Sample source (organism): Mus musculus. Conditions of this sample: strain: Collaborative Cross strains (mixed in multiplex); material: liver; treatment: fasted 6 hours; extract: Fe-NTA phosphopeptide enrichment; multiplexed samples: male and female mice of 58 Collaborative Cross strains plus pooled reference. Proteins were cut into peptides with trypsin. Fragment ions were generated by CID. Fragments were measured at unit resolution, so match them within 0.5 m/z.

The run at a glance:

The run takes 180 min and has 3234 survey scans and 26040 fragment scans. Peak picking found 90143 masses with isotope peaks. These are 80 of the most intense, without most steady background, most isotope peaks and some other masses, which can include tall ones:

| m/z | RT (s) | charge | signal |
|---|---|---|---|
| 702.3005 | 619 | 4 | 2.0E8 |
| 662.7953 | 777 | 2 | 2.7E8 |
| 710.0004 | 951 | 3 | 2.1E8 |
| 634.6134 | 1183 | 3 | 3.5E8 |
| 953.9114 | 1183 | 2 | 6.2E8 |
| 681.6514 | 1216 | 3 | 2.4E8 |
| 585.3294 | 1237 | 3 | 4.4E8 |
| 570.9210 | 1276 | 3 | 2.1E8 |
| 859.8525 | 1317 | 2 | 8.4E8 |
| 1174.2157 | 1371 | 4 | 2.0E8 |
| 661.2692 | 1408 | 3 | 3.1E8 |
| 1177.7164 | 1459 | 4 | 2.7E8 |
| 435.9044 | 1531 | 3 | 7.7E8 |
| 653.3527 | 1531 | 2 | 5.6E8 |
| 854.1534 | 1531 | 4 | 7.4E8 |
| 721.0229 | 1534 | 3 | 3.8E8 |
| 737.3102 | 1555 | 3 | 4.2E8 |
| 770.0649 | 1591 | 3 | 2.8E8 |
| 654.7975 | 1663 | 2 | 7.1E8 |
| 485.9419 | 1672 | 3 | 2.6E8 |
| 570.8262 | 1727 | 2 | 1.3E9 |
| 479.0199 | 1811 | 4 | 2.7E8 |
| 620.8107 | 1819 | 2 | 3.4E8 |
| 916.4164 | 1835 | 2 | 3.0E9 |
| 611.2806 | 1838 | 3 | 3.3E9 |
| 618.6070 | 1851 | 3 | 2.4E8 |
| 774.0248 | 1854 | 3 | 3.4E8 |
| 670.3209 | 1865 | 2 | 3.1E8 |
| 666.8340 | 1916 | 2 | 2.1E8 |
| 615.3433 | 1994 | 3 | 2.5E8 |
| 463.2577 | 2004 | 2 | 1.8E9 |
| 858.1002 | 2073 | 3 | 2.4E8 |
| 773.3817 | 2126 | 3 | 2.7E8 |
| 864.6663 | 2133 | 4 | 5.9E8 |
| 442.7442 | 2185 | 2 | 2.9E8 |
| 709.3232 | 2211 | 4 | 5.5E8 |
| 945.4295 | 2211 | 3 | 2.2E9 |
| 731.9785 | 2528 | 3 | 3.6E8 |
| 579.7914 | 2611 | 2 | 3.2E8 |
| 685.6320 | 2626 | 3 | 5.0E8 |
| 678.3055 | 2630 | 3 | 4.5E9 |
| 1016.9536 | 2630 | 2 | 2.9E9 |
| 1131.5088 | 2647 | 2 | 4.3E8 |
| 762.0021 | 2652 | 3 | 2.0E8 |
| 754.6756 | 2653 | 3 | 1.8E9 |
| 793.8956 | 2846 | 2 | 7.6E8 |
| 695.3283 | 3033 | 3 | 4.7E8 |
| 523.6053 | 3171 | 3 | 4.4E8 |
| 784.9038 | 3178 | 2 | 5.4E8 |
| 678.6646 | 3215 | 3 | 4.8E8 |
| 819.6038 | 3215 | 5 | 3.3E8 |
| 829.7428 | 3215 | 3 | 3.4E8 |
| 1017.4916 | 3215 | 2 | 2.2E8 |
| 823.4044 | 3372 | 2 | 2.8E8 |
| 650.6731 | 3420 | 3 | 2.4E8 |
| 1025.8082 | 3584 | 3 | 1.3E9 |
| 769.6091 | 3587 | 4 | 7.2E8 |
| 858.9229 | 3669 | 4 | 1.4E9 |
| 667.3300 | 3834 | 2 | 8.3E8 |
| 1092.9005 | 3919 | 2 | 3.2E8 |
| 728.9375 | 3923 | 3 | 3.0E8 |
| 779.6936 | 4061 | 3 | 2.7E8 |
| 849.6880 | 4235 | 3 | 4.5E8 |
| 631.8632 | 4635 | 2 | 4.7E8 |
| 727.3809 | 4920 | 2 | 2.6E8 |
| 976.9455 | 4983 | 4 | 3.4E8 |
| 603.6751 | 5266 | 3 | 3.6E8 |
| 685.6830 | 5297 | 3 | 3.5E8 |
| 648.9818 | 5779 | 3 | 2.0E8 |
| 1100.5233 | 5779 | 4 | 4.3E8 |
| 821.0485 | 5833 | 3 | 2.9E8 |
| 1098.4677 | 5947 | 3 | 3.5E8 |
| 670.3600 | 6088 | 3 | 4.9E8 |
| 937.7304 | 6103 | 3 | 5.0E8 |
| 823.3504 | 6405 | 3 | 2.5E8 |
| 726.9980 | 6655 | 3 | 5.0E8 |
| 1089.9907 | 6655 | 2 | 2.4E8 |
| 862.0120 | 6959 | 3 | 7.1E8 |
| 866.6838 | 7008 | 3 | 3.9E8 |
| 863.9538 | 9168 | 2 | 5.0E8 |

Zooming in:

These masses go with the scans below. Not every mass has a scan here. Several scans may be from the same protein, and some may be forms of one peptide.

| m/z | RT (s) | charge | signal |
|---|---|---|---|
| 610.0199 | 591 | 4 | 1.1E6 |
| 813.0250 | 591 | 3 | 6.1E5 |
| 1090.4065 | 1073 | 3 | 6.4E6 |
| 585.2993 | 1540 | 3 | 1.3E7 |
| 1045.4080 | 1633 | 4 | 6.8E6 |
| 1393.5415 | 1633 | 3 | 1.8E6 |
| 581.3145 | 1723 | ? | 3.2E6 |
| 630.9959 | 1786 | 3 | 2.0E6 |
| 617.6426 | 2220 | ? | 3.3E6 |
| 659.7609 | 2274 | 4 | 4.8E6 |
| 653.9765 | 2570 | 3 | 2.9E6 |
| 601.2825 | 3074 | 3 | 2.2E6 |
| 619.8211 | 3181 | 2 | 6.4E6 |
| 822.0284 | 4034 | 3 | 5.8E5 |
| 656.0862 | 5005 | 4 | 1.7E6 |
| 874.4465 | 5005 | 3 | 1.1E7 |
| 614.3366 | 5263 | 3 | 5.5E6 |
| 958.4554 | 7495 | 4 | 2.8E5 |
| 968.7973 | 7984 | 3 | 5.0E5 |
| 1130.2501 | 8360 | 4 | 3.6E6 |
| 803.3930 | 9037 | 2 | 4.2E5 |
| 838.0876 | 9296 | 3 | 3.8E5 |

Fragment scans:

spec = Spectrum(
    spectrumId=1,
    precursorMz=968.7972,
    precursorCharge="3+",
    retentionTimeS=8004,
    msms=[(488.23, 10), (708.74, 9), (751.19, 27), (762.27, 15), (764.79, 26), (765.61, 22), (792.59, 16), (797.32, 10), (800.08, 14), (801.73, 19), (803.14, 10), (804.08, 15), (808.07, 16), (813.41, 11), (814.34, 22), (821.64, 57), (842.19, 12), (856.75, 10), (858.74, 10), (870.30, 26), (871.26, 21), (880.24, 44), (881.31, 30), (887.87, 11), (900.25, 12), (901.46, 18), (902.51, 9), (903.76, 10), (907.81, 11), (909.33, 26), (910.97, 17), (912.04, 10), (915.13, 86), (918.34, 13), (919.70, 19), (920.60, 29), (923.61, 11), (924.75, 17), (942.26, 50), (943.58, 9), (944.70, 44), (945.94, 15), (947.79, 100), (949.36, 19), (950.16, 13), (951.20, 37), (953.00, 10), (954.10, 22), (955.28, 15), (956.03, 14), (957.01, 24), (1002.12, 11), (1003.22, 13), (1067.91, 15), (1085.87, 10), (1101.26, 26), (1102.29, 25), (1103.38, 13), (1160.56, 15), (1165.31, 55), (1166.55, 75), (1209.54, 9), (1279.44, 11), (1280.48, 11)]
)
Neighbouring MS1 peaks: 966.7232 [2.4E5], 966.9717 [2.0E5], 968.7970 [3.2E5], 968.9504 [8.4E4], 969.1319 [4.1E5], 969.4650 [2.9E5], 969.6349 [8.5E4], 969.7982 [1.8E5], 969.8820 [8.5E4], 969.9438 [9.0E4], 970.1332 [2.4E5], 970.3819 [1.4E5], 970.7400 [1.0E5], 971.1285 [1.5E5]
Potential peptides:
1. (tmt)-EEPVLT(ph)PIDEGHLPM(ox)INQDEFR (99%)
Assignments: [(488.23, "b2+"), (797.32, "b5+"), (801.73, "y13++"), (821.64, "b13-H3PO4++"), (870.30, "b14-H3PO4++ or b13++"), (915.13, "y15++"), (943.58, "b15-H3PO4++"), (1165.31, "y9+")]

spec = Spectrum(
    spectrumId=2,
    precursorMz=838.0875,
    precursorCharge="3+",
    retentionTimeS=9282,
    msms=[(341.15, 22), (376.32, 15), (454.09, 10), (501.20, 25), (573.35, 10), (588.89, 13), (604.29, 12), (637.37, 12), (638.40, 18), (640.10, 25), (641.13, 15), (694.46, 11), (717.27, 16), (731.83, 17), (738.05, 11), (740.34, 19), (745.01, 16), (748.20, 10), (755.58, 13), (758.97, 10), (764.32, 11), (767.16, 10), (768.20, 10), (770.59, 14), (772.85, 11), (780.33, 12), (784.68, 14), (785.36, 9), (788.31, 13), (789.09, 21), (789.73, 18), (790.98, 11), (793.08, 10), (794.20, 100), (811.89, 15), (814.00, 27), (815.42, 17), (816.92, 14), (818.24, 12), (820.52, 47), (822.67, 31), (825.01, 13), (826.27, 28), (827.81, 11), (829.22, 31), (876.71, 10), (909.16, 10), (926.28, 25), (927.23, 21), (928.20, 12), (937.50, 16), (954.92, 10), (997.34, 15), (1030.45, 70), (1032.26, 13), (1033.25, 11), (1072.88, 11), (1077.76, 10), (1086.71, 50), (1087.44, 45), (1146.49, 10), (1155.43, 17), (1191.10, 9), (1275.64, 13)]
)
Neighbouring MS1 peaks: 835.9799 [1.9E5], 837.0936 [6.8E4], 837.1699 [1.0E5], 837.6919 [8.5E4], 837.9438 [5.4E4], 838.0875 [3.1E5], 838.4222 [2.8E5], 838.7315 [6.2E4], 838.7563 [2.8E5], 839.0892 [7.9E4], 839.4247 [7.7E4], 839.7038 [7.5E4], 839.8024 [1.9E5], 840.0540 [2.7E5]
Potential peptides:
1. (tmt)-EAAPAS(ph)PVLELQAGTQWLHAN (99%)
Assignments: [(341.15, "y3+"), (454.09, "y4+"), (501.20, "b3+"), (588.89, "b10-H3PO4++"), (640.10, "y5+"), (694.46, "b11++"), (745.01, "b13-H3PO4++"), (768.20, "y6+"), (794.20, "b13++"), (818.24, "b6-H2O+"), (822.67, "b14++"), (926.28, "y8+"), (997.34, "y9+"), (1030.45, "b17++"), (1032.26, "b8+"), (1077.76, "y20++ or b18-H2O++"), (1086.71, "b18++")]

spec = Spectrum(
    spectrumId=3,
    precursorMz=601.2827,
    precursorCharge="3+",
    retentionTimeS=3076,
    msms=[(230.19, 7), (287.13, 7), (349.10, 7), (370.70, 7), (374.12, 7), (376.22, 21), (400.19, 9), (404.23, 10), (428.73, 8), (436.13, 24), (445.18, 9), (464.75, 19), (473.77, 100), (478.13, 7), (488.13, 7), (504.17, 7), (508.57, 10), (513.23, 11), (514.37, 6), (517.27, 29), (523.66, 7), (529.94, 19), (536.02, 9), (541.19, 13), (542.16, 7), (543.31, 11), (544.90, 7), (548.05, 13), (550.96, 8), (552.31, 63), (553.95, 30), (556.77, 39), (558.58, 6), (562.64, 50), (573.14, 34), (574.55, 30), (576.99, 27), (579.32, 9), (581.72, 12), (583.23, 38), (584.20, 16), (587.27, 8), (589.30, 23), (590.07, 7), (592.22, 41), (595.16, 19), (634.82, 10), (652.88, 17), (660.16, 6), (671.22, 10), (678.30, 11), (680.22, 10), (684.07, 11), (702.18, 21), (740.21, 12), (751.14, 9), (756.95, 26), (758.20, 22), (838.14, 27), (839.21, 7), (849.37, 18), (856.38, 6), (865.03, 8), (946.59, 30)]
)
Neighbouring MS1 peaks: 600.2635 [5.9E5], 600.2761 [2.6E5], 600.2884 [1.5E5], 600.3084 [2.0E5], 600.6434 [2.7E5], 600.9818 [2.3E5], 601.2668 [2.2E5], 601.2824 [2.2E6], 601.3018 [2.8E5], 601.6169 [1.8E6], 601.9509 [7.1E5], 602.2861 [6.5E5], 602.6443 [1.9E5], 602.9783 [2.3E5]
Potential peptides:
1. (tmt)-TS(ph)LSASPFEHSSSR (65%)
2. (tmt)-TSLS(ph)ASPFEHSSSR (15%)
3. (tmt)-T(ph)SLSASPFEHSSSR (15%)
Assignments for the first candidate: [(287.13, "y5++"), (349.10, "y3+"), (400.19, "b2-H3PO4+"), (436.13, "y4+"), (473.77, "y8++"), (513.23, "b3-H3PO4+"), (517.27, "y9++"), (550.96, "b8++"), (573.14, "y5+"), (583.23, "a3+"), (587.27, "y11-H2O++"), (634.82, "b10-H3PO4++"), (652.88, "y12++"), (671.22, "b5-H3PO4+"), (678.30, "b11-H3PO4++"), (680.22, "b4-H2O+"), (702.18, "y6+"), (758.20, "b6-H3PO4+"), (849.37, "y7+"), (856.38, "b6+"), (946.59, "y8+")]

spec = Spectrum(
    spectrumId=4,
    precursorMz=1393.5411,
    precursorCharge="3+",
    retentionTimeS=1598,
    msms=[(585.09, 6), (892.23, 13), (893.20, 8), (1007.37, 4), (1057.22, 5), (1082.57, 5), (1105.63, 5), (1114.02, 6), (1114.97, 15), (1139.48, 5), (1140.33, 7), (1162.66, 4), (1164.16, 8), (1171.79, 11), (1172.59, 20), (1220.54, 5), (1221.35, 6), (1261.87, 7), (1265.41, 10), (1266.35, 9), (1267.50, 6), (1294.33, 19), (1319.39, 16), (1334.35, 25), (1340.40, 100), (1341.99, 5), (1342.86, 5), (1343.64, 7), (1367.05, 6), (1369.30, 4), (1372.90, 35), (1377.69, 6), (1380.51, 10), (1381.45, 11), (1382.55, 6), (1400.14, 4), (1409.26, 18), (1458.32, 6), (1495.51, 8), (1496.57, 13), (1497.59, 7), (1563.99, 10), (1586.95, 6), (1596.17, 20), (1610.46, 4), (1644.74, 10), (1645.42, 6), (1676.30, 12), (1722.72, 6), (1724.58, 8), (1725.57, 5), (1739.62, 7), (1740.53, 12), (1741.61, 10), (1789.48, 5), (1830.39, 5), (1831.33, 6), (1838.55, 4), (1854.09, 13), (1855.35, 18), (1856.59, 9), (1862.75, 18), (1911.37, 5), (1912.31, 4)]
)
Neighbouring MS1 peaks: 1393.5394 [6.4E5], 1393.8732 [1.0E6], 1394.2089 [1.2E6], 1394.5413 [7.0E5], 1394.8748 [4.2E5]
Potential peptides:
1. (tmt)-EPEM(ox)PGPREES(ph)EEEEEDDEDDDEEDEEEEK(tmt) (90%)
Assignments: [(585.09, "b3+"), (892.23, "y5+"), (893.20, "y5+ isotope"), (1007.37, "y6+"), (1114.02, "b17-H3PO4++"), (1139.48, "b8+"), (1171.79, "b18-H3PO4++"), (1220.54, "b18++"), (1265.41, "y8+"), (1266.35, "y8+ isotope"), (1380.51, "y9+"), (1400.14, "b21++"), (1495.51, "y10+"), (1610.46, "y11+"), (1739.62, "y12+")]

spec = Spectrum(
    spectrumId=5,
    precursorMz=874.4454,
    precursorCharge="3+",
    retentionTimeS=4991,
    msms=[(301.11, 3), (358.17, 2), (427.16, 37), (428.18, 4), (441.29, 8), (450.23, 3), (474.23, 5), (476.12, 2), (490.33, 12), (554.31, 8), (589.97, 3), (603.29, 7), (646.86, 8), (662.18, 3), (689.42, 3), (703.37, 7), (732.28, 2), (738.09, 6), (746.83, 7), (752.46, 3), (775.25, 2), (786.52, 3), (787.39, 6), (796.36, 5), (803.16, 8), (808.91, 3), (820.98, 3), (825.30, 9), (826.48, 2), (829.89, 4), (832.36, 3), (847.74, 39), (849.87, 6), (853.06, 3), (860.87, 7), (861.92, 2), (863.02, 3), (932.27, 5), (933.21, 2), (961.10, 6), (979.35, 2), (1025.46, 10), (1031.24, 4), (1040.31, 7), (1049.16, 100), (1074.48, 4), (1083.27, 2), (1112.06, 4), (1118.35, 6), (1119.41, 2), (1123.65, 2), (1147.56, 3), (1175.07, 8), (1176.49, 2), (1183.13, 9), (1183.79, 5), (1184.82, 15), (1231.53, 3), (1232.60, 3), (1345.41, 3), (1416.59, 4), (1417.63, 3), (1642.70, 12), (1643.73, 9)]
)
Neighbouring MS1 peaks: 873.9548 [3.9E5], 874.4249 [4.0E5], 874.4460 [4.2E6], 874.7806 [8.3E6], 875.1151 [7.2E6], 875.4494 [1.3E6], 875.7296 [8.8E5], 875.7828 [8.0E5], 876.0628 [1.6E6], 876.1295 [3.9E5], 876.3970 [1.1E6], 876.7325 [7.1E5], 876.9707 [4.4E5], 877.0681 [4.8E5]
Potential peptides:
1. (tmt)-AGS(ph)PK(tmt)PEANLSVEAEEIGER (99%)
Assignments: [(301.11, "b1+"), (358.17, "b2+"), (427.16, "b3-H3PO4+"), (428.18, "b3-H3PO4+ isotope"), (441.29, "b5-H3PO4++"), (474.23, "y4+"), (490.33, "b5++"), (554.31, "b7-H3PO4++"), (589.97, "b8-H3PO4++"), (646.86, "b9-H3PO4++"), (703.37, "b10-H3PO4++"), (732.28, "y6+"), (746.83, "b11-H3PO4++"), (752.46, "b10++"), (796.36, "b12-H3PO4++"), (803.16, "y7+"), (860.87, "b13-H3PO4++"), (932.27, "y8+"), (933.21, "y8+ isotope"), (961.10, "b15-H3PO4++"), (979.35, "b5+"), (1025.46, "b16-H3PO4++"), (1031.24, "y9+"), (1049.16, "y17++"), (1074.48, "b16++"), (1112.06, "y19-H3PO4++"), (1118.35, "y10+"), (1119.41, "y10+ isotope"), (1175.07, "b19-H3PO4++"), (1231.53, "y11+"), (1345.41, "y12+"), (1416.59, "y13+"), (1417.63, "y13+ isotope"), (1642.70, "y15+"), (1643.73, "y15+ isotope")]

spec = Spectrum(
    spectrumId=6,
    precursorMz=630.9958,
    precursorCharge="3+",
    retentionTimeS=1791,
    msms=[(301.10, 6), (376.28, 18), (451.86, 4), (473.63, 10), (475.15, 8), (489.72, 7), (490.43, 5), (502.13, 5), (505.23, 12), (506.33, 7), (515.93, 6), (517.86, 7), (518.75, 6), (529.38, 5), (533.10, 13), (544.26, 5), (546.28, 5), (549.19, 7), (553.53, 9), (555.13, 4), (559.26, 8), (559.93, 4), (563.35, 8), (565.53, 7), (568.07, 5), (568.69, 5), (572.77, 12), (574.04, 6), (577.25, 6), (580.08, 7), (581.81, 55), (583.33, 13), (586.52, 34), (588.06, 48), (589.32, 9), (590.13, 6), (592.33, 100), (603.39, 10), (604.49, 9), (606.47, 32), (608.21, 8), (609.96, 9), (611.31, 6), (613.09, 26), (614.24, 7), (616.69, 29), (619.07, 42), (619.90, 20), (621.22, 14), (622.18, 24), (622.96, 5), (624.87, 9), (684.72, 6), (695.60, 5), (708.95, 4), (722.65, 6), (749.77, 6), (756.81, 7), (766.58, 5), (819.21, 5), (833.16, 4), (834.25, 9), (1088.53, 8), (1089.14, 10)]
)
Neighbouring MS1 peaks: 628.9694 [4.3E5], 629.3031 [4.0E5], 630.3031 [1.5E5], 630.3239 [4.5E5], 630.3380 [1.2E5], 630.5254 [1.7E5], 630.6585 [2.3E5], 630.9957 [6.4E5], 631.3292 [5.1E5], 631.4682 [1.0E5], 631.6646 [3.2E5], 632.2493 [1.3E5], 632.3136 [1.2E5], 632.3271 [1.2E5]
Potential peptides: none found

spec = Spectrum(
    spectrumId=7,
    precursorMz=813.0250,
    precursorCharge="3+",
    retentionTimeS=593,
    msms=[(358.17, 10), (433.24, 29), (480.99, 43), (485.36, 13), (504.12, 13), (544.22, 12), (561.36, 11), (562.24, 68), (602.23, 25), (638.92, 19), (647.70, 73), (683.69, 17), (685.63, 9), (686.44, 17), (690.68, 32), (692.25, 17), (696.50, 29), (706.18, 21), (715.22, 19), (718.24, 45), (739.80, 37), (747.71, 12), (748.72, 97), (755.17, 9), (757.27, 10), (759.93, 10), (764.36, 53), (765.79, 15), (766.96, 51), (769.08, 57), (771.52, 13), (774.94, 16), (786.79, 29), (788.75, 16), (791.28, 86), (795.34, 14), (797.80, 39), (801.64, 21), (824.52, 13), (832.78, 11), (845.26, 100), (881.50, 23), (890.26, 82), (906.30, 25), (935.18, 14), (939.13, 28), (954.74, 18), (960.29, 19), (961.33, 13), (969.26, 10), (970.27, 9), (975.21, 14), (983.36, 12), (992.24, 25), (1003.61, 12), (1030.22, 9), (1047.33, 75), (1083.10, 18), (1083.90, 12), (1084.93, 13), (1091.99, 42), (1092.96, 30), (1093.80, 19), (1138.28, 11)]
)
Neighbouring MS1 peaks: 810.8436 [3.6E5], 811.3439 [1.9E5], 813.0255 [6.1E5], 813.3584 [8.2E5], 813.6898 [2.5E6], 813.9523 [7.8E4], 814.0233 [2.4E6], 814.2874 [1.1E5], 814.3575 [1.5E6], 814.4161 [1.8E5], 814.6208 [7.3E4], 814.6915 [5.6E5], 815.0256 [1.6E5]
Potential peptides:
1. (tmt)-RSNEEDPES(ph)DPDDHEK(tmt) (90%)
Assignments: [(358.17, "y1-H2O+ or a1+"), (480.99, "b6++"), (485.36, "y6++"), (690.68, "y9++"), (739.80, "y10++"), (757.27, "y4+"), (845.26, "b5+"), (960.29, "b6+"), (961.33, "b6+ isotope"), (983.36, "y14++")]

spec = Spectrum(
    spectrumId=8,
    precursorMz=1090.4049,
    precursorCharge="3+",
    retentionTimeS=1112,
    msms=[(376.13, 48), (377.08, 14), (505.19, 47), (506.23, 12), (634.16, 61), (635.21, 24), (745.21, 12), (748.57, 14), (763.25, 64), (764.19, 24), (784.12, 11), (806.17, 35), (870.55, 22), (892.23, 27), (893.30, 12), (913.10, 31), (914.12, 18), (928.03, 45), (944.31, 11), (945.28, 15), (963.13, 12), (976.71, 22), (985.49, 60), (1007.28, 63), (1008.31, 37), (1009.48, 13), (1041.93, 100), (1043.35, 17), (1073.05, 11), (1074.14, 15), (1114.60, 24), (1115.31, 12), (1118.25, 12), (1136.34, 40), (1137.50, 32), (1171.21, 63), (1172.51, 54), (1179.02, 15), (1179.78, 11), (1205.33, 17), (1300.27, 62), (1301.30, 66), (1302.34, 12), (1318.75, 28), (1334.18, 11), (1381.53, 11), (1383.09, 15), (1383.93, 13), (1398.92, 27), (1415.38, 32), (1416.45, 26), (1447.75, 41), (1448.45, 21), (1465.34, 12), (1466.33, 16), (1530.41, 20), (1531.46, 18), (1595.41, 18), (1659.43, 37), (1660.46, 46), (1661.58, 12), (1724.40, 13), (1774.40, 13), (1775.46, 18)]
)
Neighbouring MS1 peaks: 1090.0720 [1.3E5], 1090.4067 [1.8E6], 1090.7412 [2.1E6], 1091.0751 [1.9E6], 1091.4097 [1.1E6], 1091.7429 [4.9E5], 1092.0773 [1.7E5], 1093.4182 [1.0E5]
Compared with scan 4, the neutral mass is about 909.41 Da lighter. Shared peaks include that scan's y5+ and y6+. Shifted by that mass, divided by the ion's charge: that scan's b21++ to 945.28 (b13++ here).
Potential peptides:
1. (tmt)-EES(ph)EEEEEDDEDDDEEDEEEEK(tmt) (99%)
Assignments: [(376.13, "y1+"), (377.08, "y1+ isotope"), (505.19, "y2+"), (506.23, "y2+ isotope"), (634.16, "y3+"), (635.21, "y3+ isotope"), (745.21, "y4-H2O+"), (763.25, "y4+"), (764.19, "y4+ isotope"), (784.12, "b4+"), (806.17, "y11++"), (870.55, "y12++"), (892.23, "y5+"), (893.30, "y5+ isotope"), (913.10, "b5+"), (914.12, "b5+ isotope"), (928.03, "y13++"), (944.31, "b6-H3PO4+"), (945.28, "b13++"), (976.71, "y14-NH3++ or y14-H2O++"), (985.49, "y14++"), (1007.28, "y6+"), (1008.31, "y6+ isotope"), (1114.60, "y16++"), (1118.25, "y7-H2O+"), (1136.34, "y7+"), (1137.50, "y7+ isotope"), (1171.21, "b7+"), (1179.02, "y17++"), (1205.33, "b18-H3PO4++"), (1300.27, "b8+"), (1318.75, "b19++"), (1415.38, "b9+"), (1416.45, "b9+ isotope"), (1447.75, "b21++"), (1530.41, "b10+"), (1531.46, "b10+ isotope"), (1659.43, "b11+"), (1660.46, "b11+ isotope"), (1774.40, "b12+"), (1775.46, "b12+ isotope")]

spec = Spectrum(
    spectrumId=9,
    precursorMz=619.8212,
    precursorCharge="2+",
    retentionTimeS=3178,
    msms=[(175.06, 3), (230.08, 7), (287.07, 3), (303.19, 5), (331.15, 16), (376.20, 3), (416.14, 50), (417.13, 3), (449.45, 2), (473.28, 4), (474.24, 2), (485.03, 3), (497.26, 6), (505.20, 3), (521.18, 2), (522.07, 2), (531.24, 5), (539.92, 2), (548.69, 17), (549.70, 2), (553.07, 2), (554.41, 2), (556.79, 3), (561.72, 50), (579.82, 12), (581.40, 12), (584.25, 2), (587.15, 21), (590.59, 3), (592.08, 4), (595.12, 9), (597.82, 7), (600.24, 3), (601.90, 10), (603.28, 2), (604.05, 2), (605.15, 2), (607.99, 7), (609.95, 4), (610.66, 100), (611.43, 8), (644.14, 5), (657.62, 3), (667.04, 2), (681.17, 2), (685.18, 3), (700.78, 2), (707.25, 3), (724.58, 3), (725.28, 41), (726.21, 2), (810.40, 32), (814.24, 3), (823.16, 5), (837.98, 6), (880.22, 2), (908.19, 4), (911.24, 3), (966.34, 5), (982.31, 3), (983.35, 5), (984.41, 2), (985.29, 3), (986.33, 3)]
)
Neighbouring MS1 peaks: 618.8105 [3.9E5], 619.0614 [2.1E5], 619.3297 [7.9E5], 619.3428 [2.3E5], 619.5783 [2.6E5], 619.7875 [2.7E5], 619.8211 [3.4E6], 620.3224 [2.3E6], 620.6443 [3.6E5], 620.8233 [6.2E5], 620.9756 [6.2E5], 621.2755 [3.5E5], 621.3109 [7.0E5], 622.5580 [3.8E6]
Potential peptides:
1. (tmt)-TPS(ph)IDLQR (75%)
Assignments: [(175.06, "y1+"), (331.15, "b1+"), (416.14, "y3+"), (417.13, "y3+ isotope"), (497.26, "b3-H3PO4+"), (531.24, "y4+"), (595.12, "b3+"), (610.66, "parent-H2O++"), (644.14, "y5+"), (725.28, "b5-H3PO4+"), (726.21, "b5-H3PO4+ isotope"), (810.40, "y7-H3PO4+"), (823.16, "b5+"), (966.34, "b7-H3PO4+")]

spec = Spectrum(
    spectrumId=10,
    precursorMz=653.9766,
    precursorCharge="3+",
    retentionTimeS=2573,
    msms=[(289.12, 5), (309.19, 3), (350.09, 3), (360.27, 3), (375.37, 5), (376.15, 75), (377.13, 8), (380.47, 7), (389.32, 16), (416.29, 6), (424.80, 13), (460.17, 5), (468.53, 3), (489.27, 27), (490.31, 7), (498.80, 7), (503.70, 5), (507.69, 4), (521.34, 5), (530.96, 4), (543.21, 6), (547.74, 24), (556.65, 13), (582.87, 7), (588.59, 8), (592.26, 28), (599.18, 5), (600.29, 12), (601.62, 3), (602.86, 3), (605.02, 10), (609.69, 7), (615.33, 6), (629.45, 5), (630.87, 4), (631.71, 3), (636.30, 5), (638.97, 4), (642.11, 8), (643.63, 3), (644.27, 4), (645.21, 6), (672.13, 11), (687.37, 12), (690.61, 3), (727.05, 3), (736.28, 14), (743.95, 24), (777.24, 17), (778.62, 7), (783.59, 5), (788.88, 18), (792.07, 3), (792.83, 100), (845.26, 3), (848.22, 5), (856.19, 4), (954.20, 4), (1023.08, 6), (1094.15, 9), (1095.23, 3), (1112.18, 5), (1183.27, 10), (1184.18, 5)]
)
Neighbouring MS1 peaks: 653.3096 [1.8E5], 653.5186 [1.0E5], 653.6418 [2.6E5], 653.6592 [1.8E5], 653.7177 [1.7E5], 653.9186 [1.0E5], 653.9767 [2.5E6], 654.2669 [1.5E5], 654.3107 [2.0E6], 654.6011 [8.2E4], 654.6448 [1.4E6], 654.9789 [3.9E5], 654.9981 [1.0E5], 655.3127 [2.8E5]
Potential peptides:
1. (tmt)-ESES(ph)PDSAAC(cam)QIK(tmt) (80%)
2. (tmt)-ES(ph)ESPDSAAC(cam)QIK(tmt) (15%)
Assignments for the first candidate: [(376.15, "y1+"), (377.13, "y1+ isotope"), (389.32, "y4++"), (424.80, "y5++"), (460.17, "y6++"), (489.27, "y2+"), (490.31, "y2+ isotope"), (503.70, "y7++"), (507.69, "b8-H3PO4++"), (543.21, "b9-H3PO4++"), (547.74, "b8-H2O++"), (556.65, "b8++"), (592.26, "b9++"), (600.29, "y3-NH3+"), (609.69, "y9++"), (672.13, "b10++"), (687.37, "b11-H3PO4++"), (736.28, "b11++"), (743.95, "b12-H3PO4++"), (777.24, "y4+"), (792.83, "b12++"), (848.22, "y5+"), (856.19, "b6-H3PO4+"), (954.20, "b6+"), (1112.18, "b8+"), (1183.27, "b9+"), (1184.18, "b9+ isotope")]

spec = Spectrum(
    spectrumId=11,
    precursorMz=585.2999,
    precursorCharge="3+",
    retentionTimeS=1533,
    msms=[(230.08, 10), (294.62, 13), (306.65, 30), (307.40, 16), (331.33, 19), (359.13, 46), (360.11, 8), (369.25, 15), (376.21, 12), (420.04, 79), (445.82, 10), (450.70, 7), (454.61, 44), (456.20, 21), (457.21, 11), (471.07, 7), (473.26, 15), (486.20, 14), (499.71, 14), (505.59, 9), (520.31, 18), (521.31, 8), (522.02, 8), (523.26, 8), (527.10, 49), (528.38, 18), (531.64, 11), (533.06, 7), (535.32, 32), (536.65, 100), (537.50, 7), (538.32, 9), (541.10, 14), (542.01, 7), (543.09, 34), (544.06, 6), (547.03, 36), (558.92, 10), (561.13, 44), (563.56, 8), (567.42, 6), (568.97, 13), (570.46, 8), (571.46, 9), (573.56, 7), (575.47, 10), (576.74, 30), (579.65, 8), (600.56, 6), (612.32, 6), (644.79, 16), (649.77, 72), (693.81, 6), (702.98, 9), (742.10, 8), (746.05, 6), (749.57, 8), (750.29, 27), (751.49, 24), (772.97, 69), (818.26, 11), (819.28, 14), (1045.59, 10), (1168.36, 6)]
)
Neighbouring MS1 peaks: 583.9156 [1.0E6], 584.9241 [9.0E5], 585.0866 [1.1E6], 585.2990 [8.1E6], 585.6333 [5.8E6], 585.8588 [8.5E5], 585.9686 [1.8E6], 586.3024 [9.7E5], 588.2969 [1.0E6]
Potential peptides:
1. (tmt)-EPVPPS(ph)PESRPPR (98%)
Assignments: [(306.65, "y5++"), (359.13, "b1+"), (360.11, "b1+ isotope"), (369.25, "y3+"), (420.04, "y7++"), (456.20, "b2+"), (527.10, "a3+"), (612.32, "y5+"), (644.79, "b10-H3PO4++"), (649.77, "y11++"), (693.81, "b10++"), (749.57, "b5+")]

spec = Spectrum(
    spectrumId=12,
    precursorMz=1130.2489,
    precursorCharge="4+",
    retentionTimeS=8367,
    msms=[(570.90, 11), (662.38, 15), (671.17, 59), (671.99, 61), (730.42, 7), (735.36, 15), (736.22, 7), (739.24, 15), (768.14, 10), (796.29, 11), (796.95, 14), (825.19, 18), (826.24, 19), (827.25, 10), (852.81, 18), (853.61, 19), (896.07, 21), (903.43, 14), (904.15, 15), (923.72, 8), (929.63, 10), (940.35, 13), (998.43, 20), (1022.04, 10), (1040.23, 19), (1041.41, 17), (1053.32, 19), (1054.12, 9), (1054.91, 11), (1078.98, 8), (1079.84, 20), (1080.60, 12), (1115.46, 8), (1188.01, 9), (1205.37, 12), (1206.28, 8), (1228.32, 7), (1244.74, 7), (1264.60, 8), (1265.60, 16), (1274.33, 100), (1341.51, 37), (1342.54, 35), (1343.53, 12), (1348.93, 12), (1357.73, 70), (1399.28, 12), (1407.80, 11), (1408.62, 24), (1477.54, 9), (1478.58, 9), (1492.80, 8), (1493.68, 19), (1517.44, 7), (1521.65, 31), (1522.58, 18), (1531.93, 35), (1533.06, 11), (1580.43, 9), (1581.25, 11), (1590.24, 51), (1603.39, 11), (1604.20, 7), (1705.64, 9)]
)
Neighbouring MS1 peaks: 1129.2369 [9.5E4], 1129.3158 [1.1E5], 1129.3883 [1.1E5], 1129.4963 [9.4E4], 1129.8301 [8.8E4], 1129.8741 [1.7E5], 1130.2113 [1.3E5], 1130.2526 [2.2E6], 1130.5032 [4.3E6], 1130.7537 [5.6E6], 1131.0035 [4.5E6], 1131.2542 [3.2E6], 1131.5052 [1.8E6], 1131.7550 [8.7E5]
Potential peptides: unidentified

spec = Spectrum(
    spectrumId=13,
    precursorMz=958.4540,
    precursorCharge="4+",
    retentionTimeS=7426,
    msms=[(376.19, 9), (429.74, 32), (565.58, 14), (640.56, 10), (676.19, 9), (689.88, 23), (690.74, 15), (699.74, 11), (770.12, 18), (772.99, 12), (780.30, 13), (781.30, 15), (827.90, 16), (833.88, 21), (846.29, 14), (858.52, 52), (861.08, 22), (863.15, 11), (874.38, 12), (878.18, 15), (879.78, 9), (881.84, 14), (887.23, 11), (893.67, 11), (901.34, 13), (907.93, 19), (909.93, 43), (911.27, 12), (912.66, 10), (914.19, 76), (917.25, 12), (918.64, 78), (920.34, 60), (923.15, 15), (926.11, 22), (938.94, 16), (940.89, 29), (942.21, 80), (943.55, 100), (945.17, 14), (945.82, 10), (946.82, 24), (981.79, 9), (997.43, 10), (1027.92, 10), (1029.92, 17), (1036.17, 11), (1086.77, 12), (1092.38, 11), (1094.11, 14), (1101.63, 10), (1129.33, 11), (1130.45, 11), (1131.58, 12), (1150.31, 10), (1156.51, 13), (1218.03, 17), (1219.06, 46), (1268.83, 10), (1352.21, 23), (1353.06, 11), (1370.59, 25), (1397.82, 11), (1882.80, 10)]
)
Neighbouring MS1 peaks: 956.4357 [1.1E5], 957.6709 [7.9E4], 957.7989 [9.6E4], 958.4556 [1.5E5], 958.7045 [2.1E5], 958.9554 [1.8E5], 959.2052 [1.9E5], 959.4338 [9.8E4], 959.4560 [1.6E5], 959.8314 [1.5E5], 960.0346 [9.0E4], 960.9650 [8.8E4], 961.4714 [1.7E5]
Potential peptides:
1. (tmt)-GPSPLVTM(ox)T(ph)PAVPAVTPVDEESSDGEPDQEAVQR (30%)
2. (tmt)-GPSPLVTM(ox)TPAVPAVT(ph)PVDEESSDGEPDQEAVQR (10%)
3. (tmt)-GPS(ph)PLVTM(ox)TPAVPAVTPVDEESSDGEPDQEAVQR (5%)
Assignments for the first candidate: [(780.30, "b6+"), (942.21, "y8+"), (945.82, "y17++"), (1029.92, "b19-H3PO4++"), (1094.11, "y20++ or b20-H3PO4++"), (1129.33, "y21++"), (1352.21, "b24++")]

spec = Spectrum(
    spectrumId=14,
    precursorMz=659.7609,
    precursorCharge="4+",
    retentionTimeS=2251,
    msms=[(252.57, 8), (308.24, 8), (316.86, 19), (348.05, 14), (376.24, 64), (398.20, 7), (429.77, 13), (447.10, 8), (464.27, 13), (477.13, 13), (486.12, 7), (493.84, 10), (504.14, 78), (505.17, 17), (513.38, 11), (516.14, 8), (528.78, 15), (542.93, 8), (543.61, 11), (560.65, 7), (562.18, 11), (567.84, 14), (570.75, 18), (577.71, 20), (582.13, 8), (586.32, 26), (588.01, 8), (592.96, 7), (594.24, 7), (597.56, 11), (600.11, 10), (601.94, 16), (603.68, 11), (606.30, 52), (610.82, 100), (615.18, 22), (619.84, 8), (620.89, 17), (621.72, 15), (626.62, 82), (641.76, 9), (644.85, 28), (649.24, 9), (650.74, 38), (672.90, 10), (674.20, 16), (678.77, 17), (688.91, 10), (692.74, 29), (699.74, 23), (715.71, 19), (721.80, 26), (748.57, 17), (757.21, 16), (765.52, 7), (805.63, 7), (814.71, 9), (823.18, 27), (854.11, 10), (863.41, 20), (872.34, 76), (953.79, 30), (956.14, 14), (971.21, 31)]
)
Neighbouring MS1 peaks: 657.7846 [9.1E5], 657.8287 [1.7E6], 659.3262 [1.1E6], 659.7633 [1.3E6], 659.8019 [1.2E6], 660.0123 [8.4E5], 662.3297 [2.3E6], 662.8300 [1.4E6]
Potential peptides:
1. (tmt)-SLDS(ph)DES(ph)EDEDDDYQQK(tmt) (50%)
2. (tmt)-S(ph)LDSDES(ph)EDEDDDYQQK(tmt) (30%)
3. (tmt)-S(ph)LDS(ph)DESEDEDDDYQQK(tmt) (20%)
Assignments for the first candidate: [(252.57, "y2++"), (316.86, "b1+ or y3++"), (376.24, "y1+"), (398.20, "y4++"), (486.12, "y2-H2O+"), (504.14, "y2+"), (505.17, "y2+ isotope"), (570.75, "y7++"), (577.71, "b8-H3PO4++"), (615.18, "y3-NH3+"), (626.62, "b8++"), (692.74, "y9++"), (699.74, "b10-H3PO4++"), (757.21, "y10++ or b11-H3PO4++"), (814.71, "b12-H3PO4++"), (872.34, "b13-H3PO4++"), (953.79, "b14-H3PO4++ or y13-H2O++"), (956.14, "b6+")]

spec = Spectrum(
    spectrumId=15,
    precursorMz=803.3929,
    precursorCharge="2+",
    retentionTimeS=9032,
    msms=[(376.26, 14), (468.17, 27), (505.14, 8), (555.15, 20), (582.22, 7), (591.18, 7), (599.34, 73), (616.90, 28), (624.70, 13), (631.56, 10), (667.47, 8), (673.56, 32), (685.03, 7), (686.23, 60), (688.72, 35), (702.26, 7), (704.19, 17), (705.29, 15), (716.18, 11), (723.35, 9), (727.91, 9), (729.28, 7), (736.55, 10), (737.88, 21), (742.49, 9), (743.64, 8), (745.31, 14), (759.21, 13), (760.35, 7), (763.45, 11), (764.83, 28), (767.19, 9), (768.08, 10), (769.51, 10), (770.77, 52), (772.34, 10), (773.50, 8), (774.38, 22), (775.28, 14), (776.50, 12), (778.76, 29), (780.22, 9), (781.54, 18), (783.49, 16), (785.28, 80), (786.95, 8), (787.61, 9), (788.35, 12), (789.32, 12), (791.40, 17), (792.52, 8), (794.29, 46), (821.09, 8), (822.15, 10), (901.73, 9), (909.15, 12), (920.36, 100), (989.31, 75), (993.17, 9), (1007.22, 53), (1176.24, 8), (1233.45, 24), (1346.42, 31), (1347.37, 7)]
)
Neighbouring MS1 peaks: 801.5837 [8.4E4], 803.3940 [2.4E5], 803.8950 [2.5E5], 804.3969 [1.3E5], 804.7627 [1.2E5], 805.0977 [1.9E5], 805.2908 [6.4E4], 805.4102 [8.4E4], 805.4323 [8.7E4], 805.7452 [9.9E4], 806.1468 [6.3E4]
Potential peptides:
1. (tmt)-NFS(ph)YVSPELQL (99%)
Assignments: [(582.22, "y5-NH3+"), (599.34, "y5+"), (686.23, "y6+"), (723.35, "b4-H3PO4+"), (785.28, "y7+"), (794.29, "parent-H2O++"), (821.09, "b4+"), (920.36, "b5+"), (989.31, "b6-H2O+"), (1007.22, "b6+"), (1233.45, "b8+"), (1346.42, "b9+"), (1347.37, "b9+ isotope")]

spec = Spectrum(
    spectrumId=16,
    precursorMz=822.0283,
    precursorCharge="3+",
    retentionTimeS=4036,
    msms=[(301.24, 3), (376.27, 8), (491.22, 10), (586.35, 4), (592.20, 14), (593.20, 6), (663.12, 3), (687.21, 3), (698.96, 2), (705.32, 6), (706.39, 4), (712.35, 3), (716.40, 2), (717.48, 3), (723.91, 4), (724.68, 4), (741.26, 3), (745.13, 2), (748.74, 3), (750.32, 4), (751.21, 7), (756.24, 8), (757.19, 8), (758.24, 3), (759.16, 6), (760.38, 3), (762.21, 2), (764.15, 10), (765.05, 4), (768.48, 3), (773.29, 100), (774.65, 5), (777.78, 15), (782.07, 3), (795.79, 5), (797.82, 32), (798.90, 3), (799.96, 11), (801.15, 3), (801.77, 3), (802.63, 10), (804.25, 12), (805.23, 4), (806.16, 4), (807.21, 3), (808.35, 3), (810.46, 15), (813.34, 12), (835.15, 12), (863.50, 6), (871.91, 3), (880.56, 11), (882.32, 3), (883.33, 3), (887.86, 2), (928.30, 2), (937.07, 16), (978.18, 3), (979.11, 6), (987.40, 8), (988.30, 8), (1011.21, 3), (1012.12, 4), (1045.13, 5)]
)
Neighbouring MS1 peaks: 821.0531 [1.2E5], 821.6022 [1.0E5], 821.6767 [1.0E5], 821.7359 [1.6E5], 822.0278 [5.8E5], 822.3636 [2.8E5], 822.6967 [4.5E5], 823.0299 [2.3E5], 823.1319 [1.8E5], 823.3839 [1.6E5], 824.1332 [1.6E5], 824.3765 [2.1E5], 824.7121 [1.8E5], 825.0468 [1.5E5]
Potential peptides:
1. (tmt)-APS(ph)ADMEGSEEDC(cam)ALTDK(tmt) (70%)
2. (tmt)-APSADMEGS(ph)EEDC(cam)ALTDK(tmt) (20%)
Assignments for the first candidate: [(301.24, "b1+"), (376.27, "y1+"), (491.22, "y2+"), (592.20, "y3+"), (593.20, "y3+ isotope"), (705.32, "y4+"), (751.21, "b5+"), (795.79, "b13-H3PO4++"), (880.56, "b14++"), (882.32, "b6+"), (887.86, "b15-H3PO4++"), (937.07, "b15++"), (987.40, "b16++")]

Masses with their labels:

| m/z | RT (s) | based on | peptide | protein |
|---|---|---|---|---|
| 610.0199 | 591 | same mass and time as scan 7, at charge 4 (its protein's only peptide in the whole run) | (tmt)-RSNEEDPES(ph)DPDDHEK(tmt) | Gcfc2 (rests on one peptide) |
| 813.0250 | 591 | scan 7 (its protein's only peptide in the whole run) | (tmt)-RSNEEDPES(ph)DPDDHEK(tmt) | Gcfc2 (rests on one peptide) |
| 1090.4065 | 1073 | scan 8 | (tmt)-EES(ph)EEEEEDDEDDDEEDEEEEK(tmt) | Dek |
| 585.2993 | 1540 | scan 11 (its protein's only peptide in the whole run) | (tmt)-EPVPPS(ph)PESRPPR | Acbd4 (rests on one peptide) |
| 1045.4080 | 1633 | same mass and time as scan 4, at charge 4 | (tmt)-EPEM(ox)PGPREES(ph)EEEEEDDEDDDEEDEEEEK(tmt) | Dek |
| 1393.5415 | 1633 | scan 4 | (tmt)-EPEM(ox)PGPREES(ph)EEEEEDDEDDDEEDEEEEK(tmt) | Dek |
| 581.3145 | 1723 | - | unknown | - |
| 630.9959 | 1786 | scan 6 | unknown | - |
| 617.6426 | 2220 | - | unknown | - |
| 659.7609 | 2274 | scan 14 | (tmt)-SLDS(ph)DES(ph)EDEDDDYQQK(tmt) (site uncertain) | Pdap1 |
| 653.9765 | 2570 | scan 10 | (tmt)-ESES(ph)PDSAAC(cam)QIK(tmt) (site uncertain) | Patj |
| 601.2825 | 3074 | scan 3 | (tmt)-TS(ph)LSASPFEHSSSR (site uncertain) | Patj |
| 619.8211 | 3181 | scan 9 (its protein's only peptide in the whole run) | (tmt)-TPS(ph)IDLQR (uncertain) | Dennd4a, if the peptide is right (rests on one peptide) |
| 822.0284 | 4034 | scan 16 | (tmt)-APS(ph)ADMEGSEEDC(cam)ALTDK(tmt) (site uncertain) | Patj |
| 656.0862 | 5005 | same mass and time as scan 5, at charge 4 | (tmt)-AGS(ph)PK(tmt)PEANLSVEAEEIGER | Patj |
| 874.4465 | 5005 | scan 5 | (tmt)-AGS(ph)PK(tmt)PEANLSVEAEEIGER | Patj |
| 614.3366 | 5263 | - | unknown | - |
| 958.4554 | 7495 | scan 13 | (tmt)-GPSPLVTM(ox)T(ph)PAVPAVTPVDEESSDGEPDQEAVQR (only a guess) | Sik3, if the peptide is right |
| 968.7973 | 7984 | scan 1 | (tmt)-EEPVLT(ph)PIDEGHLPM(ox)INQDEFR | Prkch |
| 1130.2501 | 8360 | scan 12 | unknown | - |
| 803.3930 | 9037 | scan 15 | (tmt)-NFS(ph)YVSPELQL | Prkch |
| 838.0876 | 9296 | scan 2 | (tmt)-EAAPAS(ph)PVLELQAGTQWLHAN | Patj |

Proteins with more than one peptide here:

- Scans 1 and 15: 2 peptides of Protein kinase C eta type (Prkch, P23298). These scans cover residues 651-683 of its 683 residues.
- Scans 2, 3, 5, 10 and 16: 5 peptides of InaD-like protein (Patj, Q63ZW7). These scans cover residues 454-467, 480-499, 897-917, 1213-1230 and 1397-1409 of its 1834 residues.
- Scans 4 and 8: 2 peptides of Protein DEK (Dek, Q7TNV0). These scans cover residues 23-52 of its 380 residues.